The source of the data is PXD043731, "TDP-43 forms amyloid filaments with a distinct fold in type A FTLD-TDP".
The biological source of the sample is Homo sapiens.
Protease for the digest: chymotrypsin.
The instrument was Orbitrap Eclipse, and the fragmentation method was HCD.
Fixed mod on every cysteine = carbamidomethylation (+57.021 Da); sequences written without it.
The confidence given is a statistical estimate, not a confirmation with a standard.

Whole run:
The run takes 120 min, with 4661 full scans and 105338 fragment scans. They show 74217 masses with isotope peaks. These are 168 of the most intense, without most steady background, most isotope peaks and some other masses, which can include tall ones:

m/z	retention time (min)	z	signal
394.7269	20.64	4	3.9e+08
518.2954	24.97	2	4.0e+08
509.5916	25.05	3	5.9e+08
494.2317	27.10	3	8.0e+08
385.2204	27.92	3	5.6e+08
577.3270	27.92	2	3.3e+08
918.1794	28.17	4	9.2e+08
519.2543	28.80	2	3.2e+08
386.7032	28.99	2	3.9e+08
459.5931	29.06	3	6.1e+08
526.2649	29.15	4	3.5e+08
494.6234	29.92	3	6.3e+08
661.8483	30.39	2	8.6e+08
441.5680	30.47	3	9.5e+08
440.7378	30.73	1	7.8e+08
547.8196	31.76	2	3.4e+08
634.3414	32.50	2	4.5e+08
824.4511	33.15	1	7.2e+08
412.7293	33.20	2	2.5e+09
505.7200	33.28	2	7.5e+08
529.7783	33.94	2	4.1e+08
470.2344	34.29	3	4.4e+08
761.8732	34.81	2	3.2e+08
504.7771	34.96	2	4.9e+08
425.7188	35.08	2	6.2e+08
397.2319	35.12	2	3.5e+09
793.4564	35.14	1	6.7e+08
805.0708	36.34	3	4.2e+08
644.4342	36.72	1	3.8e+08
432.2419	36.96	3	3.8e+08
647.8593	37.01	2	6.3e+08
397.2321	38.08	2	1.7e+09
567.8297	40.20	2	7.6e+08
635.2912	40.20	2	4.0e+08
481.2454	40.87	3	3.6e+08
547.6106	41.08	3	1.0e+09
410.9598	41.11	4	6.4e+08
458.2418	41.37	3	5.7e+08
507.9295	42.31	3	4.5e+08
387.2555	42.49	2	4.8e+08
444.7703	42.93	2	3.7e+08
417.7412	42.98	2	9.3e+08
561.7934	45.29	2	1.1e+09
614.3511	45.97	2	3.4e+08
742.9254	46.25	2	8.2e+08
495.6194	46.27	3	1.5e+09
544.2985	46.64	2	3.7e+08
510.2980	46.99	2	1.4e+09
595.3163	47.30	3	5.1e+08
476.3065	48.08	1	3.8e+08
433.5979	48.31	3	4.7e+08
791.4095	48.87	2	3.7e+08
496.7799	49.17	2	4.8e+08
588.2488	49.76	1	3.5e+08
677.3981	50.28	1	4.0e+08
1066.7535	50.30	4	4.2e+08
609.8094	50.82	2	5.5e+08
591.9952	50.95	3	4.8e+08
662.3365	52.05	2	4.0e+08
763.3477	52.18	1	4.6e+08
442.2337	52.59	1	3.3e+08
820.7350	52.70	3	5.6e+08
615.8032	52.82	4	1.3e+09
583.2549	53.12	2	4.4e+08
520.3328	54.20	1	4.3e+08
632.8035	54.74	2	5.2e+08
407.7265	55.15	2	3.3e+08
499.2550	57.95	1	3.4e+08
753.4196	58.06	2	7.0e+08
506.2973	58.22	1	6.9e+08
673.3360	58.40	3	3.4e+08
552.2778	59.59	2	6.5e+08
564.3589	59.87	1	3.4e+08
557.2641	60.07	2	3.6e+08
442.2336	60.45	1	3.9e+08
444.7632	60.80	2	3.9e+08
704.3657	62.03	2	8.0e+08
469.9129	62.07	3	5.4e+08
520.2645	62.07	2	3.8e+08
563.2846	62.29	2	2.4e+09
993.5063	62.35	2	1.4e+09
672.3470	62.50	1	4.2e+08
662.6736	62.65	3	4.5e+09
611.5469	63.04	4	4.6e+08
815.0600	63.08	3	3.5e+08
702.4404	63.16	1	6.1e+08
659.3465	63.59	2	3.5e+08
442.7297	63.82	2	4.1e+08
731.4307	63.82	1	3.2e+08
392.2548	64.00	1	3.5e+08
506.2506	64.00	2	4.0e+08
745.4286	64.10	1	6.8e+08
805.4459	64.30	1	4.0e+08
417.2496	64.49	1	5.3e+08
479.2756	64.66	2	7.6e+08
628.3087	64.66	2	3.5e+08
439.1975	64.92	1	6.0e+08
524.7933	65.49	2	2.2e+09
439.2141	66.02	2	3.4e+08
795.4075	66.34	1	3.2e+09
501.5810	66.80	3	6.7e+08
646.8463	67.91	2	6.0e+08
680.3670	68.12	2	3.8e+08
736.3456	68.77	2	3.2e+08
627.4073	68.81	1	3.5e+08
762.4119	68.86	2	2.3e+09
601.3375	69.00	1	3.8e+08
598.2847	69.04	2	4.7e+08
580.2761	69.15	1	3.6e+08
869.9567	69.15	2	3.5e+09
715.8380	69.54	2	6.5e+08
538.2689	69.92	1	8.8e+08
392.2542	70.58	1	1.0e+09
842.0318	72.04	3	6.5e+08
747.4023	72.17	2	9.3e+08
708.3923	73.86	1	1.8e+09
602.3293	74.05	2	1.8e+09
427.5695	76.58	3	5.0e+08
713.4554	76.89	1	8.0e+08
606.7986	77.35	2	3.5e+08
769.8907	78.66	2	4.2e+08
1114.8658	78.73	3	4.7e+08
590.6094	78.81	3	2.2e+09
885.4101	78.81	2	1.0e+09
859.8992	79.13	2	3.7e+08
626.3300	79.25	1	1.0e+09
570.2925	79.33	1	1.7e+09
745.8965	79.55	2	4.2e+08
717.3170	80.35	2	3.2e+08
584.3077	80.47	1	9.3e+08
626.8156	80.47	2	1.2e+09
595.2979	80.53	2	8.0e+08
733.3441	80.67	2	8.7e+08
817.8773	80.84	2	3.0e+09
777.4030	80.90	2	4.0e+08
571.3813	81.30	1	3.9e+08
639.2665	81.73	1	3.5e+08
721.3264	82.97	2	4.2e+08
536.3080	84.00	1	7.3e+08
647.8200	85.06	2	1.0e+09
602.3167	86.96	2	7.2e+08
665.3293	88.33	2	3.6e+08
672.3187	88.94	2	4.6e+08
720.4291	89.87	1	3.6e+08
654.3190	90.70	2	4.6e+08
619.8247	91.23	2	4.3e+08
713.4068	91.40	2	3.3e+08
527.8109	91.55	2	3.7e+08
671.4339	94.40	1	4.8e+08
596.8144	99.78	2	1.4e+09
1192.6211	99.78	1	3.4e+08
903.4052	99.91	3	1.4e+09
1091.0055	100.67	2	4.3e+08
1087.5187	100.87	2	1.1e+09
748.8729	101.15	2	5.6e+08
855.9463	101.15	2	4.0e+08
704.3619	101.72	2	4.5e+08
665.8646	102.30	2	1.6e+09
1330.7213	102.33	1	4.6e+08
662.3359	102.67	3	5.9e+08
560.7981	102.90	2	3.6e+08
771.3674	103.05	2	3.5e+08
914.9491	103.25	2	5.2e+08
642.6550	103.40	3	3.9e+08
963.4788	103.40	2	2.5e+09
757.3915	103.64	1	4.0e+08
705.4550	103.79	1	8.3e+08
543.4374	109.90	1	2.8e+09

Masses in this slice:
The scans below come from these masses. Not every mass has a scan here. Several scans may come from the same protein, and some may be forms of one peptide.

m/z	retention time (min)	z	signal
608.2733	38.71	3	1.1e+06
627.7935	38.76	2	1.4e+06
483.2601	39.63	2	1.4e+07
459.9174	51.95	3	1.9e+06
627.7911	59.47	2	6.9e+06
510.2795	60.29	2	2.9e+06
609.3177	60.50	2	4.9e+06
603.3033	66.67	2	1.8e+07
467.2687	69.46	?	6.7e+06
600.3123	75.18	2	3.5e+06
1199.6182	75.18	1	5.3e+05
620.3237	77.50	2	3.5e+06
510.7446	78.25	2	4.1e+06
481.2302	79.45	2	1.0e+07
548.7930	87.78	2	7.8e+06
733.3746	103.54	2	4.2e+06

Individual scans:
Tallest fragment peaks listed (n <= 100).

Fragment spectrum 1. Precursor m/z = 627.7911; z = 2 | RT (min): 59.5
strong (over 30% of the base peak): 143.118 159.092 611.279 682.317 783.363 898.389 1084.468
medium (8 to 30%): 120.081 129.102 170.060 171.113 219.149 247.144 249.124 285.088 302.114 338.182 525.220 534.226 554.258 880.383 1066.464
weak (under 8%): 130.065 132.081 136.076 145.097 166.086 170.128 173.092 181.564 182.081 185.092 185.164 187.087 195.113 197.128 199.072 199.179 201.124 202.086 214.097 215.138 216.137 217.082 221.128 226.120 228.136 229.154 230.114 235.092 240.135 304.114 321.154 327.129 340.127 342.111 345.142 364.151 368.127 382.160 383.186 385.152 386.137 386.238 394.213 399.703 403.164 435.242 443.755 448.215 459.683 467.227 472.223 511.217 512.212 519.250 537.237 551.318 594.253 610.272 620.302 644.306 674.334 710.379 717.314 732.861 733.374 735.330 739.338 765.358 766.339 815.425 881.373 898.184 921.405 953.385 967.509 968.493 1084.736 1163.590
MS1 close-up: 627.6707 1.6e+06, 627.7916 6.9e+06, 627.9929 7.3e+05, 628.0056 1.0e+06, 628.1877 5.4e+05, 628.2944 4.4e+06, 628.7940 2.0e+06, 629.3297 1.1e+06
Peak annotations: {"immonium Y": 136.076, "a2+": 143.118, "int. TA-CO": 145.097, "immonium W": 159.092, "b2+": 171.113, "int. TA": 173.092, "y1+": 182.081, "int. DT-H2O": 199.072, "int. DT": 217.082, "int. TAG": 230.114, "int. WD": 302.114, "y2-NH3+": 321.154, "y2+": 338.182, "int. DTAG": 345.142, "int. WDT-H2O": 385.152, "int. WDT": 403.164, "y3+": 467.227, "b4+": 472.223, "y9-NH3++": 534.226, "y4-NH3+": 537.237, "y4+": 554.258, "y5-NH3+": 594.253, "y5+": 611.279, "b6+": 644.306, "y6+": 682.317, "y7-H2O+": 765.358, "y7-NH3+": 766.339, "y7+": 783.363, "y8-H2O+": 880.383, "y8-NH3+": 881.373, "y8+": 898.389, "y9-H2O+": 1066.464, "y9+": 1084.468}
Peptide candidates:
  GIWDTAGSERY (prob. 0.99)
From: Ras-related protein Rab-24 (RAB24, Q969Q5)

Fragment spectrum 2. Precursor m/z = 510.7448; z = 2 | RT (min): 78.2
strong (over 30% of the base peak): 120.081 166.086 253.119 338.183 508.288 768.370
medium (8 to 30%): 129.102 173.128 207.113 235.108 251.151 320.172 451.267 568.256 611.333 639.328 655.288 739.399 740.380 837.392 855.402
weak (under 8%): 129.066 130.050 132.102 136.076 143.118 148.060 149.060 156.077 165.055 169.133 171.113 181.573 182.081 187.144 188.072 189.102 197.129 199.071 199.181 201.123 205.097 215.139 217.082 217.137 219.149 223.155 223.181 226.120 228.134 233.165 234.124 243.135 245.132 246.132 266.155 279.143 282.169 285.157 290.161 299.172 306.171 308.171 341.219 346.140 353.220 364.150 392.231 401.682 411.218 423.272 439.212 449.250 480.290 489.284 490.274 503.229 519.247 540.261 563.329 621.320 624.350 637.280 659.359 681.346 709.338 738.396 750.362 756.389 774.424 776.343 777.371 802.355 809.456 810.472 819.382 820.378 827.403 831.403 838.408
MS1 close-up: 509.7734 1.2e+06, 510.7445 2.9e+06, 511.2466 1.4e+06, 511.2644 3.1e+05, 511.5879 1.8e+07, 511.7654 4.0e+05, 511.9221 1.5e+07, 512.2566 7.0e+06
Peak annotations: {"immonium F": 120.081, "int. LG-CO": 143.118, "y1+": 166.086, "int. LG": 171.113, "a2+": 173.128, "int. ES-H2O": 199.071, "b2+": 201.123, "int. ES": 217.082, "int. IH-CO": 223.155, "y2-H2O+": 235.108, "int. IH": 251.151, "y2+": 253.119, "int. HLG": 308.171, "b6++": 320.172, "b3+": 338.183, "y3-H2O+": 364.150, "y7-H2O++": 401.682, "a4+": 423.272, "int. HLGM": 439.212, "b4+": 451.267, "a5+": 480.290, "b5-H2O+": 490.274, "b5+": 508.288, "a6+": 611.333, "b6-H2O+": 621.320, "b6+": 639.328, "a7+": 740.380, "b7-H2O+": 750.362, "b7+": 768.370, "y7-H2O+": 802.355, "a8+": 827.403, "b8-H2O+": 837.392, "b8+": 855.402}
Peptide candidates:
  SIHLGMESF (prob. 0.98)
From: Calcium/calmodulin-dependent protein kinase kinase 2 (CAMKK2, Q96RR4)

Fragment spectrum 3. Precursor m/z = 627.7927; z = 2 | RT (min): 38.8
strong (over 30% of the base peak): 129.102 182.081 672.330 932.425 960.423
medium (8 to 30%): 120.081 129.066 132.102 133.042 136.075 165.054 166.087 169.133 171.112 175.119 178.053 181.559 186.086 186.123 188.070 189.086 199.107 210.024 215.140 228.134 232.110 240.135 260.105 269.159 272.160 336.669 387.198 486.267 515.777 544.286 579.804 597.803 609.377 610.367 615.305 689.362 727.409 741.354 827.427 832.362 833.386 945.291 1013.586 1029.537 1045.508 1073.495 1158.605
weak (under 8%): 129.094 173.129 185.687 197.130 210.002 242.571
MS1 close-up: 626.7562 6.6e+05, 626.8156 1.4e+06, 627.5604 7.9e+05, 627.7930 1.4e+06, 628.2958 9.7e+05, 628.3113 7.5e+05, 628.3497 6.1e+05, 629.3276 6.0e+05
Peak annotations: {"immonium C(cam)": 133.042, "immonium Y": 136.075, "y1+": 182.081, "b6++": 336.669, "b4+": 486.267, "b5+": 615.305, "b6+": 672.330, "b7+": 832.362, "a8+": 932.425, "b8+": 960.423, "a9+": 1045.508, "b9+": 1073.495}
Peptide candidates:
  RSLEEGCQIY (prob. 0.99)
From: Ras-related protein Rab-24 (RAB24, Q969Q5)

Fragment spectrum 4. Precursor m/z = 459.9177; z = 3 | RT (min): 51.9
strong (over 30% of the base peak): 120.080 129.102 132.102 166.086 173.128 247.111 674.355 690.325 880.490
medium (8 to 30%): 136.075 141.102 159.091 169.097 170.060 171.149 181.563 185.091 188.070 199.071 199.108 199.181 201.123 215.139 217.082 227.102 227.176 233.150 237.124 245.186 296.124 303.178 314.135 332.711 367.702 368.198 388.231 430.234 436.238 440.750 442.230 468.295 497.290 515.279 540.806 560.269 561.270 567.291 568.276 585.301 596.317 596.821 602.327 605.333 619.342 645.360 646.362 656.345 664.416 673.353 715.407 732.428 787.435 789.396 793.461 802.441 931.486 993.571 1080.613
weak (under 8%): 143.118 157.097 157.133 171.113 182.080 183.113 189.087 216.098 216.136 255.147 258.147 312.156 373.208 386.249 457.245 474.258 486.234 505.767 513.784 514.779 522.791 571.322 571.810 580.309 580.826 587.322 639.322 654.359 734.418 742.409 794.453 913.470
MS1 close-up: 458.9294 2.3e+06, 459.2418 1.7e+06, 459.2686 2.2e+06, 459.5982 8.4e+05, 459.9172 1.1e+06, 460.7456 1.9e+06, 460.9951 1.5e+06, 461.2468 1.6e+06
Peak annotations: {"immonium F": 120.080, "a2+": 141.102, "y1+": 166.086, "b2+": 169.097, "int. PES-H2O": 296.124, "int. PES": 314.135, "y5++": 332.711, "int. TRK": 386.249, "y6-H2O++": 388.231, "y11+++": 436.238, "y7++": 440.750, "y8++": 497.290, "y9++": 540.806, "y10-H2O++": 596.317, "y10-NH3++": 596.821, "y10++": 605.333, "y5+": 664.416, "y6+": 793.461, "y7+": 880.490, "y8+": 993.571, "y9+": 1080.613}
Peptide candidates:
  APESLSETRKIF (prob. 0.99)
From: Calcium/calmodulin-dependent protein kinase kinase 2 (CAMKK2, Q96RR4)

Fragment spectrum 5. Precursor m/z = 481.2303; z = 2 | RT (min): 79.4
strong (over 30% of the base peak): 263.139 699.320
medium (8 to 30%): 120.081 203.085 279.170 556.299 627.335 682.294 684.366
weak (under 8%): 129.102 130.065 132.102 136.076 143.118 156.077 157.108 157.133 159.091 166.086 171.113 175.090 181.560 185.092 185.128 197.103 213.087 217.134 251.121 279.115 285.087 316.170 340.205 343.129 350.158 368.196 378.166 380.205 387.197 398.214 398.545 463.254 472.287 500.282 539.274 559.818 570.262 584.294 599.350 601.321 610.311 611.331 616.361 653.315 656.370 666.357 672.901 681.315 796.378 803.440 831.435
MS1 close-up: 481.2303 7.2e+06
Peak annotations: {"immonium F": 120.081, "immonium W": 159.091, "y1+": 166.086, "int. PS": 185.092, "b2-NH3+": 197.103, "int. DP": 213.087, "y2+": 263.139, "y3+": 378.166, "b4-H2O+": 380.205, "b4+": 398.214, "a5+": 556.299, "b5+": 584.294, "b6-H2O+": 681.315, "b6-NH3+": 682.294, "b6+": 699.320, "b7+": 796.378}
Peptide candidates:
  RGPSWDPF (prob. 0.99)
From: Heat shock protein beta-1 (HSPB1, P04792)

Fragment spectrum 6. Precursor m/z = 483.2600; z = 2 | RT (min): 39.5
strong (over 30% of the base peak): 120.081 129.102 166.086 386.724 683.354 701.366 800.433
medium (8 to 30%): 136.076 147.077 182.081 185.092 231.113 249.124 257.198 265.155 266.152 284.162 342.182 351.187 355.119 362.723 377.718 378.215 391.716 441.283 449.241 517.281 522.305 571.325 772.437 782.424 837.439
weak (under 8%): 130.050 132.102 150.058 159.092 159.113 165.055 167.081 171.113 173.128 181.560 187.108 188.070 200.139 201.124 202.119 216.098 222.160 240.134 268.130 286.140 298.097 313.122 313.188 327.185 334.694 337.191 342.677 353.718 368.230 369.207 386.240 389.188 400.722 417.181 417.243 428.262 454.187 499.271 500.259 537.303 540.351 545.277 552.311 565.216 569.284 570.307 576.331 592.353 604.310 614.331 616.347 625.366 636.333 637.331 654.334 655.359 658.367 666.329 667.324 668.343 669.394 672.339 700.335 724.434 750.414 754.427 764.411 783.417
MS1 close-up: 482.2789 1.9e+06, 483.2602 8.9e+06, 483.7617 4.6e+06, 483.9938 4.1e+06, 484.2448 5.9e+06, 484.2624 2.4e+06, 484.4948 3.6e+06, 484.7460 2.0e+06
Peak annotations: {"immonium F": 120.081, "int. SV-CO": 159.113, "y1+": 166.086, "int. PS-H2O": 167.081, "int. PS": 185.092, "int. SV": 187.108, "b2+": 257.198, "y2+": 265.155, "int. PSV-H2O": 266.152, "int. PSV": 284.162, "b6-H2O++": 342.182, "b6-NH3++": 342.677, "b6++": 351.187, "b3-H2O+": 368.230, "b3+": 386.240, "int. KEM": 389.188, "b7-H2O++": 391.716, "b7++": 400.722, "y4+": 449.241, "b4-H2O+": 499.271, "b4-NH3+": 500.259, "b4+": 517.281, "b5+": 614.331, "b6-H2O+": 683.354, "b6+": 701.366, "a7+": 772.437, "b7-H2O+": 782.424, "b7+": 800.433}
Peptide candidates:
  KKEMPSVF (prob. 0.99)
From: EH domain-containing protein 3 (EHD3, Q9NZN3) (or a close relative)

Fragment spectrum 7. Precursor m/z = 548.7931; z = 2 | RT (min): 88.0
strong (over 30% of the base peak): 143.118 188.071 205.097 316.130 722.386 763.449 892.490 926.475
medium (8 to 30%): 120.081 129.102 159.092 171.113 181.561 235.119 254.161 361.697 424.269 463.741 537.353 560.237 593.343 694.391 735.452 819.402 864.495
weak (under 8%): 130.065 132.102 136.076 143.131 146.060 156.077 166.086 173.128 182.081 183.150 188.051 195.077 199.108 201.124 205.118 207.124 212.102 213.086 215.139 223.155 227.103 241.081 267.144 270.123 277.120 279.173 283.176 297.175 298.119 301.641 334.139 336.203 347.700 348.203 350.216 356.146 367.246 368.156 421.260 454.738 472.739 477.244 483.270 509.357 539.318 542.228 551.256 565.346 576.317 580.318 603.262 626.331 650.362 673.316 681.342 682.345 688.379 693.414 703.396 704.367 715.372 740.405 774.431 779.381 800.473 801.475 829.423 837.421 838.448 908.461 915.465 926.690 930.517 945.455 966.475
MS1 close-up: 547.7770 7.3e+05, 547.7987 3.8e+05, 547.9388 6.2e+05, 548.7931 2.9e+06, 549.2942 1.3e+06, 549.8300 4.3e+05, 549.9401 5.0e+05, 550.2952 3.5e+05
Peak annotations: {"a2+": 143.118, "immonium W": 159.092, "b2+": 171.113, "int. PE-CO": 199.108, "y1+": 205.097, "int. PE": 227.103, "int. PR": 254.161, "y2-H2O+": 316.130, "y2+": 334.139, "int. PEE": 356.146, "int. LPR": 367.246, "b4+": 424.269, "y7-H2O++": 454.738, "y7++": 463.741, "a5+": 509.357, "b5+": 537.353, "y4-H2O+": 542.228, "y4+": 560.237, "int. PRLPE": 593.343, "y5+": 673.316, "int. PRLPEE": 722.386, "a7+": 735.452, "b7+": 763.449, "y6+": 829.423, "a8+": 864.495, "b8+": 892.490, "y7-H2O+": 908.461, "y7+": 926.475}
Peptide candidates:
  GLPRLPEEW (prob. 0.99)
From: Heat shock protein beta-1 (HSPB1, P04792)

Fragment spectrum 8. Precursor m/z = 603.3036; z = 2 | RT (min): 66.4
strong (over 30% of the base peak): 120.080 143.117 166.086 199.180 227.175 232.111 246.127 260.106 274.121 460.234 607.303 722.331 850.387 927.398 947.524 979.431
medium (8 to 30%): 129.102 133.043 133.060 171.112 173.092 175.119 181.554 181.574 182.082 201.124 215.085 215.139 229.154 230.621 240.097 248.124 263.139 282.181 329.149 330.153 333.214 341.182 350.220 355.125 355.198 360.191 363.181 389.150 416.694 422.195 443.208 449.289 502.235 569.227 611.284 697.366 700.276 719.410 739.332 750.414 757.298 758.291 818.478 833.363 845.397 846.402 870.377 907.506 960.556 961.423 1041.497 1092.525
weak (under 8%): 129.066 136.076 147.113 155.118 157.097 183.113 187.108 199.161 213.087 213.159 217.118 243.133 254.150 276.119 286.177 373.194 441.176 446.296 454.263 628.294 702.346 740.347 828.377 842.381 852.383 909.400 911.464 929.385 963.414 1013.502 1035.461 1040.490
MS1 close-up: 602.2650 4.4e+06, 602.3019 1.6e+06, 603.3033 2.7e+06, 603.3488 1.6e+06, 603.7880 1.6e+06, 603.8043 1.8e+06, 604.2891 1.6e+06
Peak annotations: {"immonium F": 120.080, "y1+": 175.119, "a2+": 199.180, "b2+": 227.175, "y3+": 363.181, "y7-H2O++": 416.694, "y4-NH3+": 443.208, "y4+": 460.234, "y5+": 607.303, "y6+": 722.331, "y7-NH3+": 833.363, "y7+": 850.387, "y8-H2O+": 961.423, "y8+": 979.431, "y9+": 1092.525}
Peptide candidates:
  LLEQDFPGMR (prob. 0.90)
  LIEQDFPGMR (prob. 0.05)
From: EH domain-containing protein 3 (EHD3, Q9NZN3) (or a close relative)

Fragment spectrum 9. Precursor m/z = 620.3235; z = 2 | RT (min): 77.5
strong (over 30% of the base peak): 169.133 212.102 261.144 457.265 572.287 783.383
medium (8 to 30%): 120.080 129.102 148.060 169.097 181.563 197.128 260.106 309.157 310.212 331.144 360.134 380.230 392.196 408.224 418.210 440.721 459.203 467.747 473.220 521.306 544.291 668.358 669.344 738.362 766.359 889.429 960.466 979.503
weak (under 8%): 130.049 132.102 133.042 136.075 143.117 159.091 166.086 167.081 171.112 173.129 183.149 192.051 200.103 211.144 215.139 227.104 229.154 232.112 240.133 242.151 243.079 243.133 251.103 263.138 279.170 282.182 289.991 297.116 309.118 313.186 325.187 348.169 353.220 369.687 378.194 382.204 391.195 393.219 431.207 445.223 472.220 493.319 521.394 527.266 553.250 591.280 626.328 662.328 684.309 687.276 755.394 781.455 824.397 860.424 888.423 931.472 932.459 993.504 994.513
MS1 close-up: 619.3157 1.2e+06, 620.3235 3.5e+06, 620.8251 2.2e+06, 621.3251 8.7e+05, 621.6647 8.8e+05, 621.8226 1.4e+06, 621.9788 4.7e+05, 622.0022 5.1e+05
Peak annotations: {"y1-H2O+": 130.049, "immonium C(cam)": 133.042, "y1+": 148.060, "a2+": 232.112, "y2-H2O+": 243.133, "b2+": 260.106, "y2+": 261.144, "int. PNP": 309.157, "int. PVL": 310.212, "int. AQL": 313.186, "int. LPN": 325.187, "b3+": 331.144, "int. CAQ": 360.134, "int. PNPV": 408.224, "a4+": 431.207, "y4+": 457.265, "b4+": 459.203, "int. CAQL": 473.220, "int. PNPVL": 521.306, "a5+": 544.291, "b5+": 572.287, "y6+": 668.358, "b6+": 669.344, "b7-NH3+": 766.359, "y7+": 781.455, "b7+": 783.383, "b9+": 979.503}
Peptide candidates:
  VCAQLPNPVLE (prob. 0.99)
From: EH domain-containing protein 3 (EHD3, Q9NZN3)

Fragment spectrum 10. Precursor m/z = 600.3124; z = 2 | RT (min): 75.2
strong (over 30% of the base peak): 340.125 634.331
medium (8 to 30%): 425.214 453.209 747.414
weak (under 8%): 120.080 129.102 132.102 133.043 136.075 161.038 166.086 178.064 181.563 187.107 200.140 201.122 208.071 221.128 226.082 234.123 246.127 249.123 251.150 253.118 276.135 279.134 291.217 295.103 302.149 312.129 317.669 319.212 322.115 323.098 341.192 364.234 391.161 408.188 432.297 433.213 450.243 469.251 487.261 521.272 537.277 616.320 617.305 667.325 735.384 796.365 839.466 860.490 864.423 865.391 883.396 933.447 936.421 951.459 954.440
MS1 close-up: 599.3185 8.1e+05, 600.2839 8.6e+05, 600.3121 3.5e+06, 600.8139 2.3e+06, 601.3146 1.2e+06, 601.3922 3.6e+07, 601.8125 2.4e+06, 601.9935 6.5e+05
Peak annotations: {"immonium F": 120.080, "y1+": 166.086, "b2-H2O+": 208.071, "b2+": 226.082, "y2-H2O+": 276.135, "a3+": 312.129, "y5++": 317.669, "b3-H2O+": 322.115, "b3-NH3+": 323.098, "b3+": 340.125, "int. PSR": 341.192, "a4+": 425.214, "y3+": 450.243, "b4+": 453.209, "int. PSRQ": 469.251, "y4+": 537.277, "y5-H2O+": 616.320, "y5-NH3+": 617.305, "y5+": 634.331, "y6+": 747.414, "y7+": 860.490}
Peptide candidates:
  (-17.03)-QNNLLPSRQF (prob. 0.99)
From: Small ribosomal subunit protein uS8 (RPS15A, P62244)

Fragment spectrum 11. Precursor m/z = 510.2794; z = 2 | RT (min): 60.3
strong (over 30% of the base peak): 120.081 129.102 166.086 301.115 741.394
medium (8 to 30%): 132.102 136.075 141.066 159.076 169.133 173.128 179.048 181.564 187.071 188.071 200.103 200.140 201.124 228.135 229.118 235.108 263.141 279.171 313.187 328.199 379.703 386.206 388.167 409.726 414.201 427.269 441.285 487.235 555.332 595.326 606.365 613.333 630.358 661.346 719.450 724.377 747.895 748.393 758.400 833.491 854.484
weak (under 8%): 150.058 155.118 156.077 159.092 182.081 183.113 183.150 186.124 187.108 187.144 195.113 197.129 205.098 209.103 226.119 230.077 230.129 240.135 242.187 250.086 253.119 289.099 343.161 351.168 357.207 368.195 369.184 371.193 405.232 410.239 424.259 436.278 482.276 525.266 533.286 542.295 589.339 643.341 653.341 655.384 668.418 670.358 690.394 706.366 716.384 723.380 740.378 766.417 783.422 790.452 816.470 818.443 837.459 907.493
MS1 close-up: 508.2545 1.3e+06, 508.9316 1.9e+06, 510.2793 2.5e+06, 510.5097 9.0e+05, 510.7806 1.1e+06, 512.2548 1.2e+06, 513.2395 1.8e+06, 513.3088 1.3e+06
Peak annotations: {"immonium F": 120.081, "a2+": 159.076, "y1+": 166.086, "b2+": 187.071, "int. AQ": 200.103, "int. KA": 200.140, "int. NI": 228.135, "int. DN": 230.077, "int. IK": 242.187, "b5-NH3++": 263.141, "y2+": 279.171, "b3+": 301.115, "int. AQL": 313.187, "int. KAQ": 328.199, "int. DNI": 343.161, "b7++": 371.193, "a4+": 386.206, "b4+": 414.201, "int. NIKA": 427.269, "int. IKAQ": 441.285, "b5-NH3+": 525.266, "b5+": 542.295, "y5-NH3+": 589.339, "b6-H2O+": 595.326, "y5+": 606.365, "b6+": 613.333, "y6+": 719.450, "b7-H2O+": 723.380, "b7-NH3+": 724.377, "b7+": 741.394, "y7-NH3+": 816.470, "y7+": 833.491, "b8-NH3+": 837.459, "b8+": 854.484}
Peptide candidates:
  ADNIKAQLF (prob. 0.99)
From: Ras-related protein Rab-24 (RAB24, Q969Q5)

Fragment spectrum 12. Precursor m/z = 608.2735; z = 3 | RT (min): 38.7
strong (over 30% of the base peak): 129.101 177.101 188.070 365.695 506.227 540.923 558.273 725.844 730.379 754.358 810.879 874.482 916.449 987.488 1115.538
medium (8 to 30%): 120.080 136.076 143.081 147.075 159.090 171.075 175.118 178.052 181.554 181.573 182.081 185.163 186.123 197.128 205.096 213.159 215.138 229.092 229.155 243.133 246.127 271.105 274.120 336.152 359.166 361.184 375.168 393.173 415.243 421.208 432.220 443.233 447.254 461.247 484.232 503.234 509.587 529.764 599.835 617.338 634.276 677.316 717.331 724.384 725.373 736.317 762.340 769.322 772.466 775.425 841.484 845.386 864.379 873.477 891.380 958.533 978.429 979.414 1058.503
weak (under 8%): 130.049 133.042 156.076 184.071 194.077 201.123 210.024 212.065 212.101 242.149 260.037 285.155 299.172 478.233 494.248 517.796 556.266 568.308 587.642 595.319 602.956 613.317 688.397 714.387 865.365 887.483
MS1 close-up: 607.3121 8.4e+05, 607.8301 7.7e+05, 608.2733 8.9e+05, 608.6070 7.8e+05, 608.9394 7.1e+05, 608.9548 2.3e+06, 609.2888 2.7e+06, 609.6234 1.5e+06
Peak annotations: {"immonium F": 120.080, "immonium C(cam)": 133.042, "immonium W": 159.090, "y1+": 205.096, "b3+": 359.166, "b4+": 506.227, "b6+": 717.331, "y5+": 736.317, "y12++": 810.879, "b7+": 845.386, "y6+": 864.379, "y7+": 978.429}
Peptide candidates:
  DSRFPNQNQTRNCW (prob. 0.90)
From: Cytochrome c oxidase subunit 6B1 (COX6B1, P14854)

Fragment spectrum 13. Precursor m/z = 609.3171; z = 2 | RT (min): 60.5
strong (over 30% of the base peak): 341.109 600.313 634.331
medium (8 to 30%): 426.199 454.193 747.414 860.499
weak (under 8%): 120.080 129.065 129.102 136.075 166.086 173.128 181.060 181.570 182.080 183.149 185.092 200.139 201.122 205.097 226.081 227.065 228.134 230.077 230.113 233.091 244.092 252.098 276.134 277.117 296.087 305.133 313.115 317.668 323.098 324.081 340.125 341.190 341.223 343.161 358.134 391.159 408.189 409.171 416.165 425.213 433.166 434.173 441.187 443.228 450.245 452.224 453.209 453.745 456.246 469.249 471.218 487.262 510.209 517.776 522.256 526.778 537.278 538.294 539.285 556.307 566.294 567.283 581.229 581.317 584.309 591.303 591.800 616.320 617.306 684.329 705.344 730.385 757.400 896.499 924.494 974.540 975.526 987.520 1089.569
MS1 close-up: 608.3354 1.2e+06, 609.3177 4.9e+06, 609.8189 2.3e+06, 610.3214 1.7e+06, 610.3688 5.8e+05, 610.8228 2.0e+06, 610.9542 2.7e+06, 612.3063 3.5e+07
Compared with scan 10, the neutral mass is about 18.01 Da heavier. Recurring here: scan 10's y1+, y3+, y4+, y5+, y5++, y6+ and y7+. Shifted by that mass: scan 10's b2+ to 244.092, b3+ to 358.134, b4+ to 471.218.
Peak annotations: {"immonium F": 120.080, "y1+": 166.086, "int. PS": 185.092, "int. NL-CO": 200.139, "b2-H2O+": 226.081, "b2-NH3+": 227.065, "int. NL": 228.134, "int. N(+0.98)N": 230.077, "b2+": 244.092, "y2-H2O+": 276.134, "y2-NH3+": 277.117, "y5++": 317.668, "b3-H2O+": 340.125, "b3-NH3+": 341.109, "int. N(+0.98)NL": 343.161, "b3+": 358.134, "y3+": 450.245, "b4-H2O+": 453.209, "b8-H2O++": 453.745, "b4-NH3+": 454.193, "int. N(+0.98)NLL": 456.246, "int. PSRQ": 469.249, "b4+": 471.218, "b9-H2O++": 517.776, "b9++": 526.778, "y4+": 537.278, "a5+": 556.307, "b5-H2O+": 566.294, "b5-NH3+": 567.283, "b5+": 584.309, "parent-H2O++": 600.313, "y5-H2O+": 616.320, "y5-NH3+": 617.306, "y5+": 634.331, "y6-NH3+": 730.385, "y6+": 747.414, "y7+": 860.499, "a8+": 896.499, "b8+": 924.494, "y8+": 974.540, "y9+": 1089.569}
Peptide candidates:
  QN(+0.98)NLLPSRQF (prob. 0.98)
From: Small ribosomal subunit protein uS8 (RPS15A, P62244)

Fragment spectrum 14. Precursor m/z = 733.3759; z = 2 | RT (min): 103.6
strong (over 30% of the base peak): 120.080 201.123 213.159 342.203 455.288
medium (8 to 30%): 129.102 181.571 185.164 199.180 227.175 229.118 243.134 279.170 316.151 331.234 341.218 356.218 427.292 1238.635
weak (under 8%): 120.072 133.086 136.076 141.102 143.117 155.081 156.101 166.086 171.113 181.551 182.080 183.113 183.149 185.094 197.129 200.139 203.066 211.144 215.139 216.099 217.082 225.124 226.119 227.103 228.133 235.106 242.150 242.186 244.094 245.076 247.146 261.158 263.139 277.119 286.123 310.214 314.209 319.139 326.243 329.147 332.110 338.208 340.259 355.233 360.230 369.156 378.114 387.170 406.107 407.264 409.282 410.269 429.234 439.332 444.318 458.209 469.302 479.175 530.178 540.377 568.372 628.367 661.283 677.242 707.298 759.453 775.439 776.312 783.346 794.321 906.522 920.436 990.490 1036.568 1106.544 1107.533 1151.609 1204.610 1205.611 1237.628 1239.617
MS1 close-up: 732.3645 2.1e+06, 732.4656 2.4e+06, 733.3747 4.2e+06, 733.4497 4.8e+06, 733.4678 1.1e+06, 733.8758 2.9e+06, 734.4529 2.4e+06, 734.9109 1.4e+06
Peak annotations: {"immonium F": 120.080, "a2+": 201.123, "b2+": 229.118, "y3-NH3+": 314.209, "b3+": 316.151, "y3+": 331.234, "int. SDE": 332.110, "int. EVI": 342.203, "y4-NH3+": 427.292, "int. SEVI": 429.234, "y4+": 444.318, "int. SDEF": 479.175, "b6+": 707.298, "y7+": 759.453, "b7-H2O+": 776.312, "b7+": 794.321, "y8+": 906.522, "y11+": 1237.628}
Peptide candidates:
  DISDEFSEVIKAL (prob. 0.99)
From: EH domain-containing protein 3 (EHD3, Q9NZN3) (or a close relative)

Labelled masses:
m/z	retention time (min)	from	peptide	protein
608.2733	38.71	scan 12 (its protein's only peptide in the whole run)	DSRFPNQNQTRNCW	COX6B1 (rests on one peptide)
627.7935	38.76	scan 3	RSLEEGCQIY	RAB24
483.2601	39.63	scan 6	KKEMPSVF	EHD3 (or a close relative)
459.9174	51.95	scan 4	APESLSETRKIF	CAMKK2
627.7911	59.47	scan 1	GIWDTAGSERY	RAB24
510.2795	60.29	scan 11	ADNIKAQLF	RAB24
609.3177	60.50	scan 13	QN(+0.98)NLLPSRQF	RPS15A
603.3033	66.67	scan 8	LLEQDFPGMR	EHD3 (or a close relative)
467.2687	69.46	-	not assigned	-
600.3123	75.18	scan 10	(-17.03)-QNNLLPSRQF	RPS15A
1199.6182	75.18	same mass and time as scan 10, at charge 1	(-17.03)-QNNLLPSRQF	RPS15A
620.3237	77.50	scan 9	VCAQLPNPVLE	EHD3
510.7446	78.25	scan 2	SIHLGMESF	CAMKK2
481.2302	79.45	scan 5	RGPSWDPF	HSPB1
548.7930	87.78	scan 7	GLPRLPEEW	HSPB1
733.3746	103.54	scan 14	DISDEFSEVIKAL	EHD3 (or a close relative)

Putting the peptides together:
- Scans 1, 3 and 11: 3 peptides of Ras-related protein Rab-24 (RAB24, Q969Q5). These scans cover residues 60-70, 107-116 and 143-151 of its 203 residues.
- Scans 2 and 4: 2 peptides of Calcium/calmodulin-dependent protein kinase kinase 2 (CAMKK2, Q96RR4). These scans cover residues 44-52 and 355-366 of its 588 residues.
- Scans 5 and 7: 2 peptides of Heat shock protein beta-1 (HSPB1, P04792). These scans cover residues 12-19 and 34-42 of its 205 residues.
- Scans 6, 8, 9 and 14: 4 peptides of EH domain-containing protein 3 (EHD3, Q9NZN3). These scans cover residues 78-87, 137-147, 195-207 and 315-322 of its 535 residues. 3 of the peptides could also come from a close relative.